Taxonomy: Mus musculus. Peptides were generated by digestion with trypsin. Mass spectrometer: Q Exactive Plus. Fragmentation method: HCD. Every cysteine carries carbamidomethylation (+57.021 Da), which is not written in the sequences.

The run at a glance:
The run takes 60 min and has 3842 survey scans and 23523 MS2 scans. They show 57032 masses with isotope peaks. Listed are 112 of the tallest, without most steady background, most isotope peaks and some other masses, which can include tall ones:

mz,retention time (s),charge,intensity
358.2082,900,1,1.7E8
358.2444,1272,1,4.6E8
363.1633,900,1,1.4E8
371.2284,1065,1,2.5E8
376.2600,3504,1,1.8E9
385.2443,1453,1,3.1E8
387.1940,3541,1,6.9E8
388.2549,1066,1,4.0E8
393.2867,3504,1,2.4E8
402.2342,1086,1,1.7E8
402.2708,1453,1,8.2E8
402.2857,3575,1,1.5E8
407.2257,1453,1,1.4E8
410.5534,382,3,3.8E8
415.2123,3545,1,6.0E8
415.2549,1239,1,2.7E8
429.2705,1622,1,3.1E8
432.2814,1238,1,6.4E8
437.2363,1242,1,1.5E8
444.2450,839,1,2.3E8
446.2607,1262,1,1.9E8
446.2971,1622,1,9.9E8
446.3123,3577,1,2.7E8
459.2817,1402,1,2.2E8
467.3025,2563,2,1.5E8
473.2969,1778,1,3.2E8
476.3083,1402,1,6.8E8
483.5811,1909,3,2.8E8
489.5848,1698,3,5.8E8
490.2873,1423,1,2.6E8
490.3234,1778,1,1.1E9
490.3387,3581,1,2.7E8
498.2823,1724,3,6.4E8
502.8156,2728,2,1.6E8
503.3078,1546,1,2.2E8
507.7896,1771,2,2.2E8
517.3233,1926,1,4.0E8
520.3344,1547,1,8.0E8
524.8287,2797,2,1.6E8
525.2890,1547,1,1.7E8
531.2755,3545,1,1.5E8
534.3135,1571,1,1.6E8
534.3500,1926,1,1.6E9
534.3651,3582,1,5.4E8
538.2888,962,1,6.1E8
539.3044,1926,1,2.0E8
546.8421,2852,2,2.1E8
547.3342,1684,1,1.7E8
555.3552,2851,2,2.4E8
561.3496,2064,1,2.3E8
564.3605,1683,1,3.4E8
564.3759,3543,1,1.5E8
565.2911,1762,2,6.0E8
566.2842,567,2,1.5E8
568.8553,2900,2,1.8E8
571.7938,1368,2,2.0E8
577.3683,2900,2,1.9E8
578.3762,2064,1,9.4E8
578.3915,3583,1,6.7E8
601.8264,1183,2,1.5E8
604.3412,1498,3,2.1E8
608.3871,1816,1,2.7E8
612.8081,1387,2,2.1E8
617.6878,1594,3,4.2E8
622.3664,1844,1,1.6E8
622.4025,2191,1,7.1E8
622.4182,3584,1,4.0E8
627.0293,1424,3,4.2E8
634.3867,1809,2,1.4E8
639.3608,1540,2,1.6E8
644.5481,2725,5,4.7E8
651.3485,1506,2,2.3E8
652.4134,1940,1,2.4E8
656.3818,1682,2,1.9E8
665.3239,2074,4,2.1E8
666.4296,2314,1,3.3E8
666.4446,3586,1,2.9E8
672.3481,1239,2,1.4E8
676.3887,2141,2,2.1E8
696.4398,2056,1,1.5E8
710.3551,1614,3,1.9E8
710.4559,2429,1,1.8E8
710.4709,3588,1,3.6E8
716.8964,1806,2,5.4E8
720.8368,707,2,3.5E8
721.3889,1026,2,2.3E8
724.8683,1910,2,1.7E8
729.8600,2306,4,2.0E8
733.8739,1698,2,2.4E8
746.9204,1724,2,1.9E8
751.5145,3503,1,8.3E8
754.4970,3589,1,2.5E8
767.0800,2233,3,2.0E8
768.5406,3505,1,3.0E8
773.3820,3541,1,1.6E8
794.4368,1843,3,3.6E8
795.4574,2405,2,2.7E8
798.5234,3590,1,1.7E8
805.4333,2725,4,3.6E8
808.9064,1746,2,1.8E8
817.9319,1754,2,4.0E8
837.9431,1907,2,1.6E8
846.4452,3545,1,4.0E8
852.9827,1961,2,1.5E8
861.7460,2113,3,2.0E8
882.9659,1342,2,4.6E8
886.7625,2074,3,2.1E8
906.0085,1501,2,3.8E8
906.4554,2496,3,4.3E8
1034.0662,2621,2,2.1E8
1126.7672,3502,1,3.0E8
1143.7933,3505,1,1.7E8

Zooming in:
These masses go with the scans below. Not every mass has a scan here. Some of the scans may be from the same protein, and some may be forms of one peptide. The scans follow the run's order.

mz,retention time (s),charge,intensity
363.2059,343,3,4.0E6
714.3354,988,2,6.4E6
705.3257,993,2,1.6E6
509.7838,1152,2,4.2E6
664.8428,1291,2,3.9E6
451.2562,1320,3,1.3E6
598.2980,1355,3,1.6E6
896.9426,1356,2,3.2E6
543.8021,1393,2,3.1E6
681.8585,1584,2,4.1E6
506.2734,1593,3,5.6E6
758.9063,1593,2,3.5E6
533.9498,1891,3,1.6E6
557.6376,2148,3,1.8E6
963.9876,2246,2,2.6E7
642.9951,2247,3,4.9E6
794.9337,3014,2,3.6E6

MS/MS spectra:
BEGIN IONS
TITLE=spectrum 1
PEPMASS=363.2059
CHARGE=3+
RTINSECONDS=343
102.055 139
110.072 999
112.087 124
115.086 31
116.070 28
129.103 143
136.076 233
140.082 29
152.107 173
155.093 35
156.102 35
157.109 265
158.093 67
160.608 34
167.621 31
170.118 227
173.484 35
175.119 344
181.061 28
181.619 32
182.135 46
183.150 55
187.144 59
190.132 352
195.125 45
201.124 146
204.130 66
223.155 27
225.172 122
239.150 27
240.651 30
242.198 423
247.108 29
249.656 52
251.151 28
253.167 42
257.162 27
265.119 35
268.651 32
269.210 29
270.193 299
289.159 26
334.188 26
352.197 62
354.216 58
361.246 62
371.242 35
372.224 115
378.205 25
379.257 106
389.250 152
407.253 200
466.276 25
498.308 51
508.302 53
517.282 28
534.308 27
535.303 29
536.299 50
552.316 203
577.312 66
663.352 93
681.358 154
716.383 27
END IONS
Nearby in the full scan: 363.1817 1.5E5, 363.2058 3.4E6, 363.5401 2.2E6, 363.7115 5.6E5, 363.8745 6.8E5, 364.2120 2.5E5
Suggested sequence: RIHEYK[hydroxyisobutyryl]R 90%
Explained peaks:
110.072,imm(H)
242.198,a2+
175.119,y1+
270.193,b2+
157.109,y1-H2O+
136.076,imm(Y)
552.316,y3+
407.253,b3+
681.358,y4+
389.250,y2+
102.055,imm(E)
112.087,imm(R-NH3)
372.224,y2-NH3+
379.257,a3+
663.352,y4-H2O+
158.093,y1-NH3+
204.130,b3++
508.302,a4+
536.299,b4+
195.125,b3-H2O++
253.167,b2-NH3+
371.242,y2-H2O+
268.651,b4++
251.151,int. IH
534.308,y3-H2O+
223.155,int. IH-CO
378.205,int. YK[hydroxyisobutyryl]

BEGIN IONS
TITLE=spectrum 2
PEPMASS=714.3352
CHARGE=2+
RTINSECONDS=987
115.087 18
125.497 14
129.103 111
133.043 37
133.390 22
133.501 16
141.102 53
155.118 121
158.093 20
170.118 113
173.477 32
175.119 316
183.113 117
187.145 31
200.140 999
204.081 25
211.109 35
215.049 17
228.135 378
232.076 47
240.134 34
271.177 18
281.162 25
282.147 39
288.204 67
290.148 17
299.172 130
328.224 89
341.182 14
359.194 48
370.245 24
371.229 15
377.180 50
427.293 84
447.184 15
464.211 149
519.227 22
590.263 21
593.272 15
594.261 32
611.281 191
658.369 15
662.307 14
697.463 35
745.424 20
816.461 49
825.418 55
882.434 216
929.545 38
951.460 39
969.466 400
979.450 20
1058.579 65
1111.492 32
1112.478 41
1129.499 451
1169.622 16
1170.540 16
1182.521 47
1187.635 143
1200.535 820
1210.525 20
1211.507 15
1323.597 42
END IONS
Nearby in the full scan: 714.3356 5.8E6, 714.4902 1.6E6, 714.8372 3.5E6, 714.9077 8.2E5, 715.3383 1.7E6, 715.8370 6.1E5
Suggested sequence: NIACSGK[hydroxyisobutyryl]FSSDR 90%
Explained peaks:
200.140,a2+
1200.535,y10+
1129.499,y9+
969.466,y8+
228.135,b2+
175.119,y1+
882.434,y7+
611.281,y5+
464.211,y4+
299.172,b3+
825.418,y6+
377.180,y3+
359.194,int. SGK[hydroxyisobutyryl]
232.076,int. AC
1182.521,y10-H2O+
1112.478,y9-NH3+
951.460,y8-H2O+
282.147,b3-NH3+
133.043,imm(C(cam))
211.109,b2-NH3+
1111.492,y9-H2O+
281.162,b3-H2O+
204.081,int. AC-CO
519.227,int. CSGK[hydroxyisobutyryl]
158.093,y1-NH3+
271.177,a3+
290.148,y2+
447.184,y4-NH3+
593.272,y5-H2O+
341.182,int. SGK[hydroxyisobutyryl]-H2O

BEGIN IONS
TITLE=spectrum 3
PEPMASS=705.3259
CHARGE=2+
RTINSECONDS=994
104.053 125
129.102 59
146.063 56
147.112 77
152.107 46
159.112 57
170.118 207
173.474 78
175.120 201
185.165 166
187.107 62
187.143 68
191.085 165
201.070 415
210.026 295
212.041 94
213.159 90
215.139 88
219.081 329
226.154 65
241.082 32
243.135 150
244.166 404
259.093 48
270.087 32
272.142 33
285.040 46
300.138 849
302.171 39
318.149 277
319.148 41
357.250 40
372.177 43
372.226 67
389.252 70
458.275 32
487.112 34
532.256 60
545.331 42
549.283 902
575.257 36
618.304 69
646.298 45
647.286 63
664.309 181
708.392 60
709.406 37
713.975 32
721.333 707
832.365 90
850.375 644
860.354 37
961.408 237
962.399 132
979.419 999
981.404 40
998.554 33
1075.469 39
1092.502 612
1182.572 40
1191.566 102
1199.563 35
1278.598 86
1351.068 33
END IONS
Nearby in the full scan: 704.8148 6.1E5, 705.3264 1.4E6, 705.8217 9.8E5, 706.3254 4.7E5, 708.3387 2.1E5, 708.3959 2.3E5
Suggested sequence: MSVIEEGDCK[hydroxyisobutyryl]R 90%
Explained peaks:
979.419,y7+
549.283,y3+
300.138,b3-H2O+
721.333,y5+
850.375,y6+
1092.502,y8+
201.070,b2-H2O+
219.081,b2+
318.149,b3+
961.408,y7-H2O+
175.120,y1+
664.309,y4+
185.165,int. VI-CO
191.085,a2+
243.135,int. IE
962.399,y7-NH3+
104.053,imm(M)
1191.566,y9+
832.365,y6-H2O+
213.159,int. VI
215.139,int. IE-CO
1278.598,y10+
389.252,y2+
372.226,y2-NH3+
647.286,y4-NH3+
187.107,int. SV
532.256,y3-NH3+
159.112,int. SV-CO
259.093,int. EE
646.298,y4-H2O+
372.177,int. IEE
1075.469,y8-NH3+
241.082,int. EE-H2O

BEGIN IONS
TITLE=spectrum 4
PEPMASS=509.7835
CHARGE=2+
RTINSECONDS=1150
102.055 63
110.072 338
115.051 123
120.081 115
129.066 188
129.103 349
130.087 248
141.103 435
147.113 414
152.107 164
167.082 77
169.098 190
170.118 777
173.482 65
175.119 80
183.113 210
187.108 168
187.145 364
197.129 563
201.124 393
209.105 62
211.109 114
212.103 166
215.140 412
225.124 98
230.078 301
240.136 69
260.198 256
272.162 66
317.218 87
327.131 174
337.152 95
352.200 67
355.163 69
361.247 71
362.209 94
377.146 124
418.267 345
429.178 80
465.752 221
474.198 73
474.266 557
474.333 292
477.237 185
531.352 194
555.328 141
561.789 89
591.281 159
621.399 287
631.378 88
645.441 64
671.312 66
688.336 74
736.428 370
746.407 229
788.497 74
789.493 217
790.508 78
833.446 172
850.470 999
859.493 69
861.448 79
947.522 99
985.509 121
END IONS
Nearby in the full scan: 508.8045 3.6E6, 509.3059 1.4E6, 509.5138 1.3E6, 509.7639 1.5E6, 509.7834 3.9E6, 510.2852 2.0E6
Suggested sequence: APNDFK[hydroxyisobutyryl]LK 90%
Explained peaks:
850.470,y6+
474.266,y7++
141.103,a2+
147.113,y1+
736.428,y5+
129.103,y1-H2O+
474.333,y3+
621.399,y4+
260.198,y2+
130.087,y1-NH3+
465.752,y7-NH3++
169.098,b2+
477.237,int. DFK[hydroxyisobutyryl]
327.131,int. PND
833.446,y6-NH3+
591.281,int. NDFK[hydroxyisobutyryl]
377.146,int. NDF
120.081,imm(F)
947.522,y7+
688.336,int. PNDFK[hydroxyisobutyryl]
474.198,int. PNDF

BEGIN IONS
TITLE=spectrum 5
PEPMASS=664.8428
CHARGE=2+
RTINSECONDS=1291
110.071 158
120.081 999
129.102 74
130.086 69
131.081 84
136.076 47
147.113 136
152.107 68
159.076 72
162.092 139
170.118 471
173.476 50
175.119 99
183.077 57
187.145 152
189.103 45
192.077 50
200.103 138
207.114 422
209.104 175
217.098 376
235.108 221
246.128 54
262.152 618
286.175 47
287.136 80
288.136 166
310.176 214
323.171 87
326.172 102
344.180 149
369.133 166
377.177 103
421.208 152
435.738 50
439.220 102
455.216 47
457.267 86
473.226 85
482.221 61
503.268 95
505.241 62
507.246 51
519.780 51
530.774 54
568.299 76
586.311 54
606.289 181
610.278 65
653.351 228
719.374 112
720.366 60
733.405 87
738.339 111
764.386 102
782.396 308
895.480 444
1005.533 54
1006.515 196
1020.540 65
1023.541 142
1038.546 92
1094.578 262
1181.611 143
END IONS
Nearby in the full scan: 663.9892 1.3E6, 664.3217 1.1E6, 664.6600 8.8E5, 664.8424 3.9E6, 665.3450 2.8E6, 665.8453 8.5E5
Suggested sequence: FSAQLEK[hydroxyisobutyryl]EYK 90%
Explained peaks:
120.081,imm(F)
895.480,y6+
207.114,a2+
217.098,b2-H2O+
782.396,y5+
1094.578,y8+
653.351,y4+
235.108,b2+
310.176,y2+
1006.515,y7-NH3+
288.136,b3-H2O+
421.208,y3-H2O+
344.180,int. EK[hydroxyisobutyryl]
1181.611,y9+
1023.541,y7+
200.103,int. AQ
147.113,y1+
326.172,int. EK[hydroxyisobutyryl]-H2O
439.220,y3+
764.386,y5-H2O+
503.268,y7-H2O++
457.267,int. LEK[hydroxyisobutyryl]
473.226,int. EK[hydroxyisobutyryl]E
131.081,int. SA-CO
287.136,int. SAQ
129.102,y1-H2O+
159.076,int. SA
130.086,y1-NH3+
586.311,int. LEK[hydroxyisobutyryl]E
1005.533,y7-H2O+
507.246,int. K[hydroxyisobutyryl]EY
136.076,imm(Y)
455.216,int. EK[hydroxyisobutyryl]E-H2O

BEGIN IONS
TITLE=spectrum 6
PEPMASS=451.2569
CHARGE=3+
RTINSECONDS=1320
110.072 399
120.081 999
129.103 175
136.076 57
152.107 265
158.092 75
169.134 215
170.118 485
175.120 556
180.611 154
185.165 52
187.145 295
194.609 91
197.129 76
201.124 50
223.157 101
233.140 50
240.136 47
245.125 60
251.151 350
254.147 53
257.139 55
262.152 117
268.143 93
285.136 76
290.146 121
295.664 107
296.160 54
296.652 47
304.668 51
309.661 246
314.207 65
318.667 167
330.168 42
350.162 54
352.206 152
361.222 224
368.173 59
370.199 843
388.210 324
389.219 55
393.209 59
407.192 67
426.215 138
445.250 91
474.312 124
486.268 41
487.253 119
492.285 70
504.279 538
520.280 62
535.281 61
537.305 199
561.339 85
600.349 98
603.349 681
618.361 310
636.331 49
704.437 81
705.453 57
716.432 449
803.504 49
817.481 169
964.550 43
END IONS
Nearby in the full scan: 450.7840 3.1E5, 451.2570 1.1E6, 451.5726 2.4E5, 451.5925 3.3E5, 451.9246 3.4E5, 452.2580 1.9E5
Suggested sequence: HLHFTLVK[hydroxyisobutyryl]DR 90%
Explained peaks:
120.081,imm(F)
370.199,b3-H2O+
603.349,y4+
175.120,y1+
504.279,y3+
716.432,y5+
110.072,imm(H)
251.151,b2+
388.210,b3+
309.661,b5-H2O++
817.481,y6+
318.667,b5++
290.146,y2+
487.253,y3-NH3+
223.157,a2+
268.143,b4++
194.609,b3++
445.250,parent-H2O+++
285.136,int. HF
158.092,y1-NH3+
314.207,int. VK[hydroxyisobutyryl]
535.281,b4+
257.139,int. HF-CO
233.140,b2-H2O+
636.331,b5+
964.550,y7+
330.168,int. K[hydroxyisobutyryl]D
486.268,y3-H2O+

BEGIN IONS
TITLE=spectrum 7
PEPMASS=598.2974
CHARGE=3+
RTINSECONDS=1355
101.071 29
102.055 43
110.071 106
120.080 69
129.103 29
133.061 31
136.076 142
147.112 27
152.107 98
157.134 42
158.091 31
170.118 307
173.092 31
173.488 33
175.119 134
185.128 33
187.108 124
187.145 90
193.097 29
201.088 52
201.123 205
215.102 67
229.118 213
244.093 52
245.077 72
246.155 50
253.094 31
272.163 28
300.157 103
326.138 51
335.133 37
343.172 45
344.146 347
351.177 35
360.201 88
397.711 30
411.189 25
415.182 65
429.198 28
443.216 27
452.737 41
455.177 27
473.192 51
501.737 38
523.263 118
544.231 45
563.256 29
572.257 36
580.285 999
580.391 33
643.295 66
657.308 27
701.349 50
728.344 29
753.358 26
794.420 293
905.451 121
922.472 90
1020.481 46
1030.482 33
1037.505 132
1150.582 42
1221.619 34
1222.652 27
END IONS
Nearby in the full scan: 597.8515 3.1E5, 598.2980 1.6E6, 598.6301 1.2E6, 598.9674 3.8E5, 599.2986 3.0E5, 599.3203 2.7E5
Suggested sequence: VEDVEALDQK[hydroxyisobutyryl]GYNAR 90%
Explained peaks:
580.285,y5+
344.146,b3+
794.420,y6+
229.118,b2+
201.123,a2+
136.076,imm(Y)
175.119,y1+
1037.505,y8+
187.108,int. DV-CO
905.451,y7-NH3+
523.263,y4+
300.157,int. VEA
922.472,y7+
360.201,y3+
245.077,int. ED
215.102,int. DV
643.295,b6+
415.182,int. DVEA
244.093,int. DQ
201.088,int. EA
473.192,int. EDVE
326.138,b3-H2O+
246.155,y2+
1020.481,y8-NH3+
343.172,y3-NH3+
102.055,imm(E)
157.134,int. AL-CO
1150.582,y9+
335.133,int. GYN
572.257,b5+
1221.619,y10+
185.128,int. AL
173.092,int. EA-CO
158.091,y1-NH3+
397.711,y6++
101.071,imm(Q)
563.256,y5-NH3+
272.163,int. K[hydroxyisobutyryl]G
429.198,int. EALD
443.216,b4+

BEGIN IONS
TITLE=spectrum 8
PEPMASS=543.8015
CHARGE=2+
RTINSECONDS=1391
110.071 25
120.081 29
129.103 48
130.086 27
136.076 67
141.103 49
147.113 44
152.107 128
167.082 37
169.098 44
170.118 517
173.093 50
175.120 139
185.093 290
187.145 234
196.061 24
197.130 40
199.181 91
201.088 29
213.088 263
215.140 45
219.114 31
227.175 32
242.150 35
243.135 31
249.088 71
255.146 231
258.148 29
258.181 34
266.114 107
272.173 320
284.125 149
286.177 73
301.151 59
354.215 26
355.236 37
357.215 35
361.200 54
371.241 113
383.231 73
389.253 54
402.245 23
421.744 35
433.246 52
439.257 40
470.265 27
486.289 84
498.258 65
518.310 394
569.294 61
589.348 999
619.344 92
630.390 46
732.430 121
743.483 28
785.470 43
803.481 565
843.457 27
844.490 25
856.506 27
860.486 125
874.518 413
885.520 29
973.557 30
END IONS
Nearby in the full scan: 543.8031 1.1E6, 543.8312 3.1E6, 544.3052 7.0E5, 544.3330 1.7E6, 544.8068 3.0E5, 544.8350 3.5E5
Suggested sequence: DPAK[hydroxyisobutyryl]AFVPR 90%
Explained peaks:
589.348,y5+
803.481,y6+
874.518,y7+
518.310,y4+
272.173,y2+
185.093,a2+
213.088,b2+
255.146,y2-NH3+
284.125,b3+
175.120,y1+
371.241,y3+
266.114,b3-H2O+
486.289,y8++
286.177,int. AK[hydroxyisobutyryl]
383.231,int. PAK[hydroxyisobutyryl]
498.258,b4+
569.294,b5+
433.246,int. K[hydroxyisobutyryl]AF
141.103,int. PA-CO
169.098,int. PA
197.130,int. VP
357.215,int. AK[hydroxyisobutyryl]A
258.181,int. AK[hydroxyisobutyryl]-CO
219.114,int. AF
120.081,imm(F)
470.265,a4+
354.215,y3-NH3+
402.245,y6++

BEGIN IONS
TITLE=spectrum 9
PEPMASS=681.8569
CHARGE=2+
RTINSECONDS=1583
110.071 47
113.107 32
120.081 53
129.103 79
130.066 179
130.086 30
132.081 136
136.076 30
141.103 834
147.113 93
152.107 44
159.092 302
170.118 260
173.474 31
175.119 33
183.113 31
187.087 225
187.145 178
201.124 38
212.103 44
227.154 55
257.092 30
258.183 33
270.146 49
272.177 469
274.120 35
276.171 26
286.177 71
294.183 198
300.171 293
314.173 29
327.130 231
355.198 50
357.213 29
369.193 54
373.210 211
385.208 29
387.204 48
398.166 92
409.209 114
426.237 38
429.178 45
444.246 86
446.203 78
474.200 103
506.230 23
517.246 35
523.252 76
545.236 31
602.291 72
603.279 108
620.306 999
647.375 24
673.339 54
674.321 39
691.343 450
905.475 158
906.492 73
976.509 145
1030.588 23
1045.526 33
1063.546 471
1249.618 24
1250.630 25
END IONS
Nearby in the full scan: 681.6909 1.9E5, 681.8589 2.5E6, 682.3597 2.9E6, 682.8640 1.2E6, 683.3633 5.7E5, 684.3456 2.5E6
Suggested sequence: LWSAK[hydroxyisobutyryl]APNDFK 90%
Explained peaks:
620.306,y5+
1063.546,y9+
272.177,a2+
691.343,y6+
159.092,imm(W)
300.171,b2+
327.130,int. PND
373.210,int. SAK[hydroxyisobutyryl]
294.183,y2+
905.475,y7+
976.509,y8+
409.209,y3+
603.279,y5-NH3+
474.200,int. PNDF
147.113,y1+
398.166,int. APND
444.246,int. SAK[hydroxyisobutyryl]A
129.103,y1-H2O+
523.252,y4+
602.291,y5-H2O+
286.177,int. AK[hydroxyisobutyryl]
673.339,parent-NH3++
369.193,b3-H2O+
120.081,imm(F)
355.198,int. SAK[hydroxyisobutyryl]-H2O
387.204,b3+
212.103,int. PN
674.321,y6-NH3+
274.120,int. WS
1045.526,y9-H2O+
258.183,int. AK[hydroxyisobutyryl]-CO
130.086,y1-NH3+
357.213,int. AK[hydroxyisobutyryl]A
276.171,y2-H2O+
1250.630,y10+ isotope
1249.618,y10+
506.230,y4-NH3+

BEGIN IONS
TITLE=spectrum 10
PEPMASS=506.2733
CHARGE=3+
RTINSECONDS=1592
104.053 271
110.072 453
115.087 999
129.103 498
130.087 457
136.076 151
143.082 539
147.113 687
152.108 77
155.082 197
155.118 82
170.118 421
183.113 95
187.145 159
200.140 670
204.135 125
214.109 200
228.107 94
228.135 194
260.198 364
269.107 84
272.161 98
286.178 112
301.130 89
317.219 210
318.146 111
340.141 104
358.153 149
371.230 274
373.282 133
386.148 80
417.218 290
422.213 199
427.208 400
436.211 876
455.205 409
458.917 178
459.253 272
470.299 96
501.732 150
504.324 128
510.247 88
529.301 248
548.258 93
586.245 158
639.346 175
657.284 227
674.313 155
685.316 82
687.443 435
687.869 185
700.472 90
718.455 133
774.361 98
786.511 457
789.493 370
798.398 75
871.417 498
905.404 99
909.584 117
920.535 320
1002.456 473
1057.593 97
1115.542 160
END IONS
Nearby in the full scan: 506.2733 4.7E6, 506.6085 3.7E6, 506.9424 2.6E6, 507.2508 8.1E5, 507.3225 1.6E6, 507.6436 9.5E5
Suggested sequence: AAPGYHMAK[hydroxyisobutyryl]MIIK 90%
Explained peaks:
115.087,a2+
147.113,y1+
143.082,b2+
129.103,y1-H2O+
130.087,y1-NH3+
110.072,imm(H)
455.205,int. PGYH
789.493,y6+
260.198,y2+
920.535,y7+
417.218,int. MAK[hydroxyisobutyryl]
459.253,y11+++ isotope
104.053,imm(M)
529.301,y8++
657.284,int. PGYHMA
687.869,y11++
458.917,y11+++
639.346,y10++
187.145,y3++
586.245,int. PGYHM
136.076,imm(Y)
358.153,int. GYH
718.455,y5+
373.282,y3+
504.324,y4+
318.146,int. PGY
1057.593,y8+
548.258,int. MAK[hydroxyisobutyryl]M

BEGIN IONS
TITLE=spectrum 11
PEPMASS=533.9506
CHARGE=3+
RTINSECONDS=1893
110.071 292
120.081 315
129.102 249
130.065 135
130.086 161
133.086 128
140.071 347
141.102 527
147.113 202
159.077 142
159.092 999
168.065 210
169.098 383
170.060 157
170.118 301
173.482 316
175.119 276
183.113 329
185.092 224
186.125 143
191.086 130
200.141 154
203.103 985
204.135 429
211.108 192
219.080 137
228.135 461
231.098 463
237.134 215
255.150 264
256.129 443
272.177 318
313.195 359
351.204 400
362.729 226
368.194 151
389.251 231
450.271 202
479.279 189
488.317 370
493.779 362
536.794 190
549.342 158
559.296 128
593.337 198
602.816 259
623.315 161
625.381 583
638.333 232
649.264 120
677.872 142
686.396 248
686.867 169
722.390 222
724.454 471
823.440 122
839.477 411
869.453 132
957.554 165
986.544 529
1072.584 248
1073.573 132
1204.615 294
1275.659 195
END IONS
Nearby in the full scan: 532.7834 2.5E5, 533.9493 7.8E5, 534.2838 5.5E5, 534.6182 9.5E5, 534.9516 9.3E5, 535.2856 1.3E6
Suggested sequence: INPASMFDVHVK[hydroxyisobutyryl]R 90%
Explained peaks:
625.381,y4+
986.544,y7+
724.454,y5+
228.135,b2+
256.129,int. PAS
839.477,y6+
488.317,y3+
493.779,y7++
313.195,y4++
120.081,imm(F)
1204.615,y9+
110.071,imm(H)
175.119,y1+
602.816,y9++
638.333,y10++
389.251,y2+
362.729,y5++
1275.659,y10+
211.108,b2-NH3+
686.867,y11++
200.141,a2+
559.296,y8++
649.264,int. PASMFD

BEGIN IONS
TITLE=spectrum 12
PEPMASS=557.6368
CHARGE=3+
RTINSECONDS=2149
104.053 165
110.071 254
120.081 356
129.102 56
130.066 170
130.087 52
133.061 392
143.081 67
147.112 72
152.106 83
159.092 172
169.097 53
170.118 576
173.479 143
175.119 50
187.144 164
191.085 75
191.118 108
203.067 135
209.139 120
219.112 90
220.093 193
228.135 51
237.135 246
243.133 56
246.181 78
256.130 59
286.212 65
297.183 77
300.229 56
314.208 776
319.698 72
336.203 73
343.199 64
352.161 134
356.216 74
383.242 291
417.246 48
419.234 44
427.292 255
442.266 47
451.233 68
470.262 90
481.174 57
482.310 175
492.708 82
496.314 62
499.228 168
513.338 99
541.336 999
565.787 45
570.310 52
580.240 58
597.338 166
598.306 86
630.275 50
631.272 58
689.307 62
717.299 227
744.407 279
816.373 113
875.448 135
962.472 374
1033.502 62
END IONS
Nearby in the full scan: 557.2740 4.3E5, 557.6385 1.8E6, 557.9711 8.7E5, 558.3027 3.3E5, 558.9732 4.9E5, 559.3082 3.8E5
Suggested sequence: VK[hydroxyisobutyryl]INPASMFDVHVK 85%
Explained peaks:
541.336,b4+
314.208,b2+
962.472,y8+
120.081,imm(F)
383.242,y3+
744.407,y6+
427.292,b3+
110.071,imm(H)
237.135,int. VH
482.310,y4+
499.228,int. FDVH
597.338,y5+
104.053,imm(M)
875.448,y7+
352.161,int. DVH
209.139,int. VH-CO
513.338,a4+
246.181,y2+
297.183,b2-NH3+
336.203,int. VHV
319.698,b5++
147.112,y1+
451.233,int. DVHV
286.212,a2+
1033.502,y9+
256.130,int. PAS
481.174,int. SMFD
129.102,y1-H2O+
169.097,int. PA
130.087,y1-NH3+
228.135,int. IN
442.266,int. K[hydroxyisobutyryl]IN
565.787,y10++

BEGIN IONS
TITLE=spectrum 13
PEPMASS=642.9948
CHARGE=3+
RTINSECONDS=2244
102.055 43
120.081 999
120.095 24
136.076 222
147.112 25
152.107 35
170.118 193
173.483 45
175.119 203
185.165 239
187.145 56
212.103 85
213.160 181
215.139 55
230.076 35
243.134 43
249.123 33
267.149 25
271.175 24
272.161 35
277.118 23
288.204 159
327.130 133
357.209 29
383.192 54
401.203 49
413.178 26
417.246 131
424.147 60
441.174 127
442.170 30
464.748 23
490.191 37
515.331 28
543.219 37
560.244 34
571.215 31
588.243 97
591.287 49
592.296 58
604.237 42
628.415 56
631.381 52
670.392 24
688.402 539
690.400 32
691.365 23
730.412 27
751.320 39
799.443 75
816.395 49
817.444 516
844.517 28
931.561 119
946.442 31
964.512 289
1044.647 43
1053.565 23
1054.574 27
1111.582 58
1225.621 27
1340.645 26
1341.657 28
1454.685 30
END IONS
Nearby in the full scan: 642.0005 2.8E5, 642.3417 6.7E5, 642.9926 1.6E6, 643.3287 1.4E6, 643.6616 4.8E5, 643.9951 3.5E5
Suggested sequence: VLYPNDNFFEGK[hydroxyisobutyryl]ELR 90%
Explained peaks:
120.081,imm(F)
688.402,y5+
817.444,y6+
964.512,y7+
185.165,a2+
136.076,imm(Y)
175.119,y1+
213.160,b2+
288.204,y2+
327.130,int. PND
417.246,y3+
441.174,int. PNDN
588.243,int. PNDNF
212.103,int. PN
1111.582,y8+
215.139,int. EL-CO
383.192,int. EGK[hydroxyisobutyryl]-H2O
631.381,y4+
401.203,int. EGK[hydroxyisobutyryl]
816.395,b7+
243.134,int. EL
102.055,imm(E)
490.191,int. YPND
230.076,int. ND
272.161,int. GK[hydroxyisobutyryl]
249.123,int. FE-CO
946.442,b8-NH3+
1454.685,y11+
1341.657,y10+ isotope
1225.621,y9+
1340.645,y10+
670.392,y5-H2O+
271.175,y2-NH3+
277.118,int. FE

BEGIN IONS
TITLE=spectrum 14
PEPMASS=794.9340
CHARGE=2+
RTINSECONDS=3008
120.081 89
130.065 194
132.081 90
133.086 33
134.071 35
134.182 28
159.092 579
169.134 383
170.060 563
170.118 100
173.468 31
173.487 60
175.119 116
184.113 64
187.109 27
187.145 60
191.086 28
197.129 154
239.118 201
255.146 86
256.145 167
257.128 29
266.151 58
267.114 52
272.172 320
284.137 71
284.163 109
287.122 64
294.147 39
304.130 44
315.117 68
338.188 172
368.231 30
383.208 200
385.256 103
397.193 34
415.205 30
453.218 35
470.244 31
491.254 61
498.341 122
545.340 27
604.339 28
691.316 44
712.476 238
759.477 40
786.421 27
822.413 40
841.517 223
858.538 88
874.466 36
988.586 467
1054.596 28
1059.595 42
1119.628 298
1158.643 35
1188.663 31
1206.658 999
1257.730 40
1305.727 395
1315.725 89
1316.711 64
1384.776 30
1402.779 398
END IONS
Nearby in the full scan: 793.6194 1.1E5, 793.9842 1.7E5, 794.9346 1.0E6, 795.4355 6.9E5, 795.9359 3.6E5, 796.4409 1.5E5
Suggested sequence: WPVSMFEK[hydroxyisobutyryl]LLPR 90%
Explained peaks:
1206.658,y9+
159.092,imm(W)
988.586,y7+
1402.779,y11+
1305.727,y10+
169.134,int. PV-CO
272.172,y2+
1119.628,y8+
712.476,y5+
841.517,y6+
383.208,b3+
256.145,a2+
197.129,int. PV
498.341,y4+
175.119,y1+
284.163,int. PVS
385.256,y3+
120.081,imm(F)
255.146,y2-NH3+
284.137,b2+
491.254,int. FEK[hydroxyisobutyryl]
266.151,int. PVS-H2O
691.316,int. PVSMFE
470.244,b4+
368.231,y3-NH3+
1384.776,y11-H2O+
415.205,int. PVSM
604.339,int. FEK[hydroxyisobutyryl]L
786.421,parent-NH3++
187.109,int. VS

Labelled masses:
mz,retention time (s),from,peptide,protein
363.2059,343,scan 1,RIHEYK[hydroxyisobutyryl]R,Pygb (or a close relative)
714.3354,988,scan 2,NIACSGK[hydroxyisobutyryl]FSSDR,Pygb
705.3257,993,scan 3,MSVIEEGDCK[hydroxyisobutyryl]R,Pygb
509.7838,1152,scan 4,APNDFK[hydroxyisobutyryl]LK,Pygb
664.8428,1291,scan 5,FSAQLEK[hydroxyisobutyryl]EYK,Pygb
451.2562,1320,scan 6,HLHFTLVK[hydroxyisobutyryl]DR,Pygb (or a close relative)
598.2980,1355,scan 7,VEDVEALDQK[hydroxyisobutyryl]GYNAR,Pygb
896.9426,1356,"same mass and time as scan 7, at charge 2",VEDVEALDQK[hydroxyisobutyryl]GYNAR,Pygb
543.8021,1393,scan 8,DPAK[hydroxyisobutyryl]AFVPR,Pygb
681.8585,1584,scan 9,LWSAK[hydroxyisobutyryl]APNDFK,Pygb
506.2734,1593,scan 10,AAPGYHMAK[hydroxyisobutyryl]MIIK,Pygb (or a close relative)
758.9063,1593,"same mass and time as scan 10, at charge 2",AAPGYHMAK[hydroxyisobutyryl]MIIK,Pygb (or a close relative)
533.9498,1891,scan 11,INPASMFDVHVK[hydroxyisobutyryl]R,Pygb
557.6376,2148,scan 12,VK[hydroxyisobutyryl]INPASMFDVHVK,Pygb
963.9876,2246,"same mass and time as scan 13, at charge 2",VLYPNDNFFEGK[hydroxyisobutyryl]ELR,Pygb (or a close relative)
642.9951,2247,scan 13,VLYPNDNFFEGK[hydroxyisobutyryl]ELR,Pygb (or a close relative)
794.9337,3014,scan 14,WPVSMFEK[hydroxyisobutyryl]LLPR,Pygb

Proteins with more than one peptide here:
- Scans 1, 2, 3, 4, 5, 6, 7, 8, 9, 10, 11, 12, 13 and 14: 14 peptides of Glycogen phosphorylase, brain form (Pygb, Q8CI94). These scans cover residues 35-44, 244-256, 279-293, 388-399, 429-439, 546-576, 594-602, 610-622, 716-730 and 805-816 of its 843 residues. 4 of the peptides could also come from a close relative.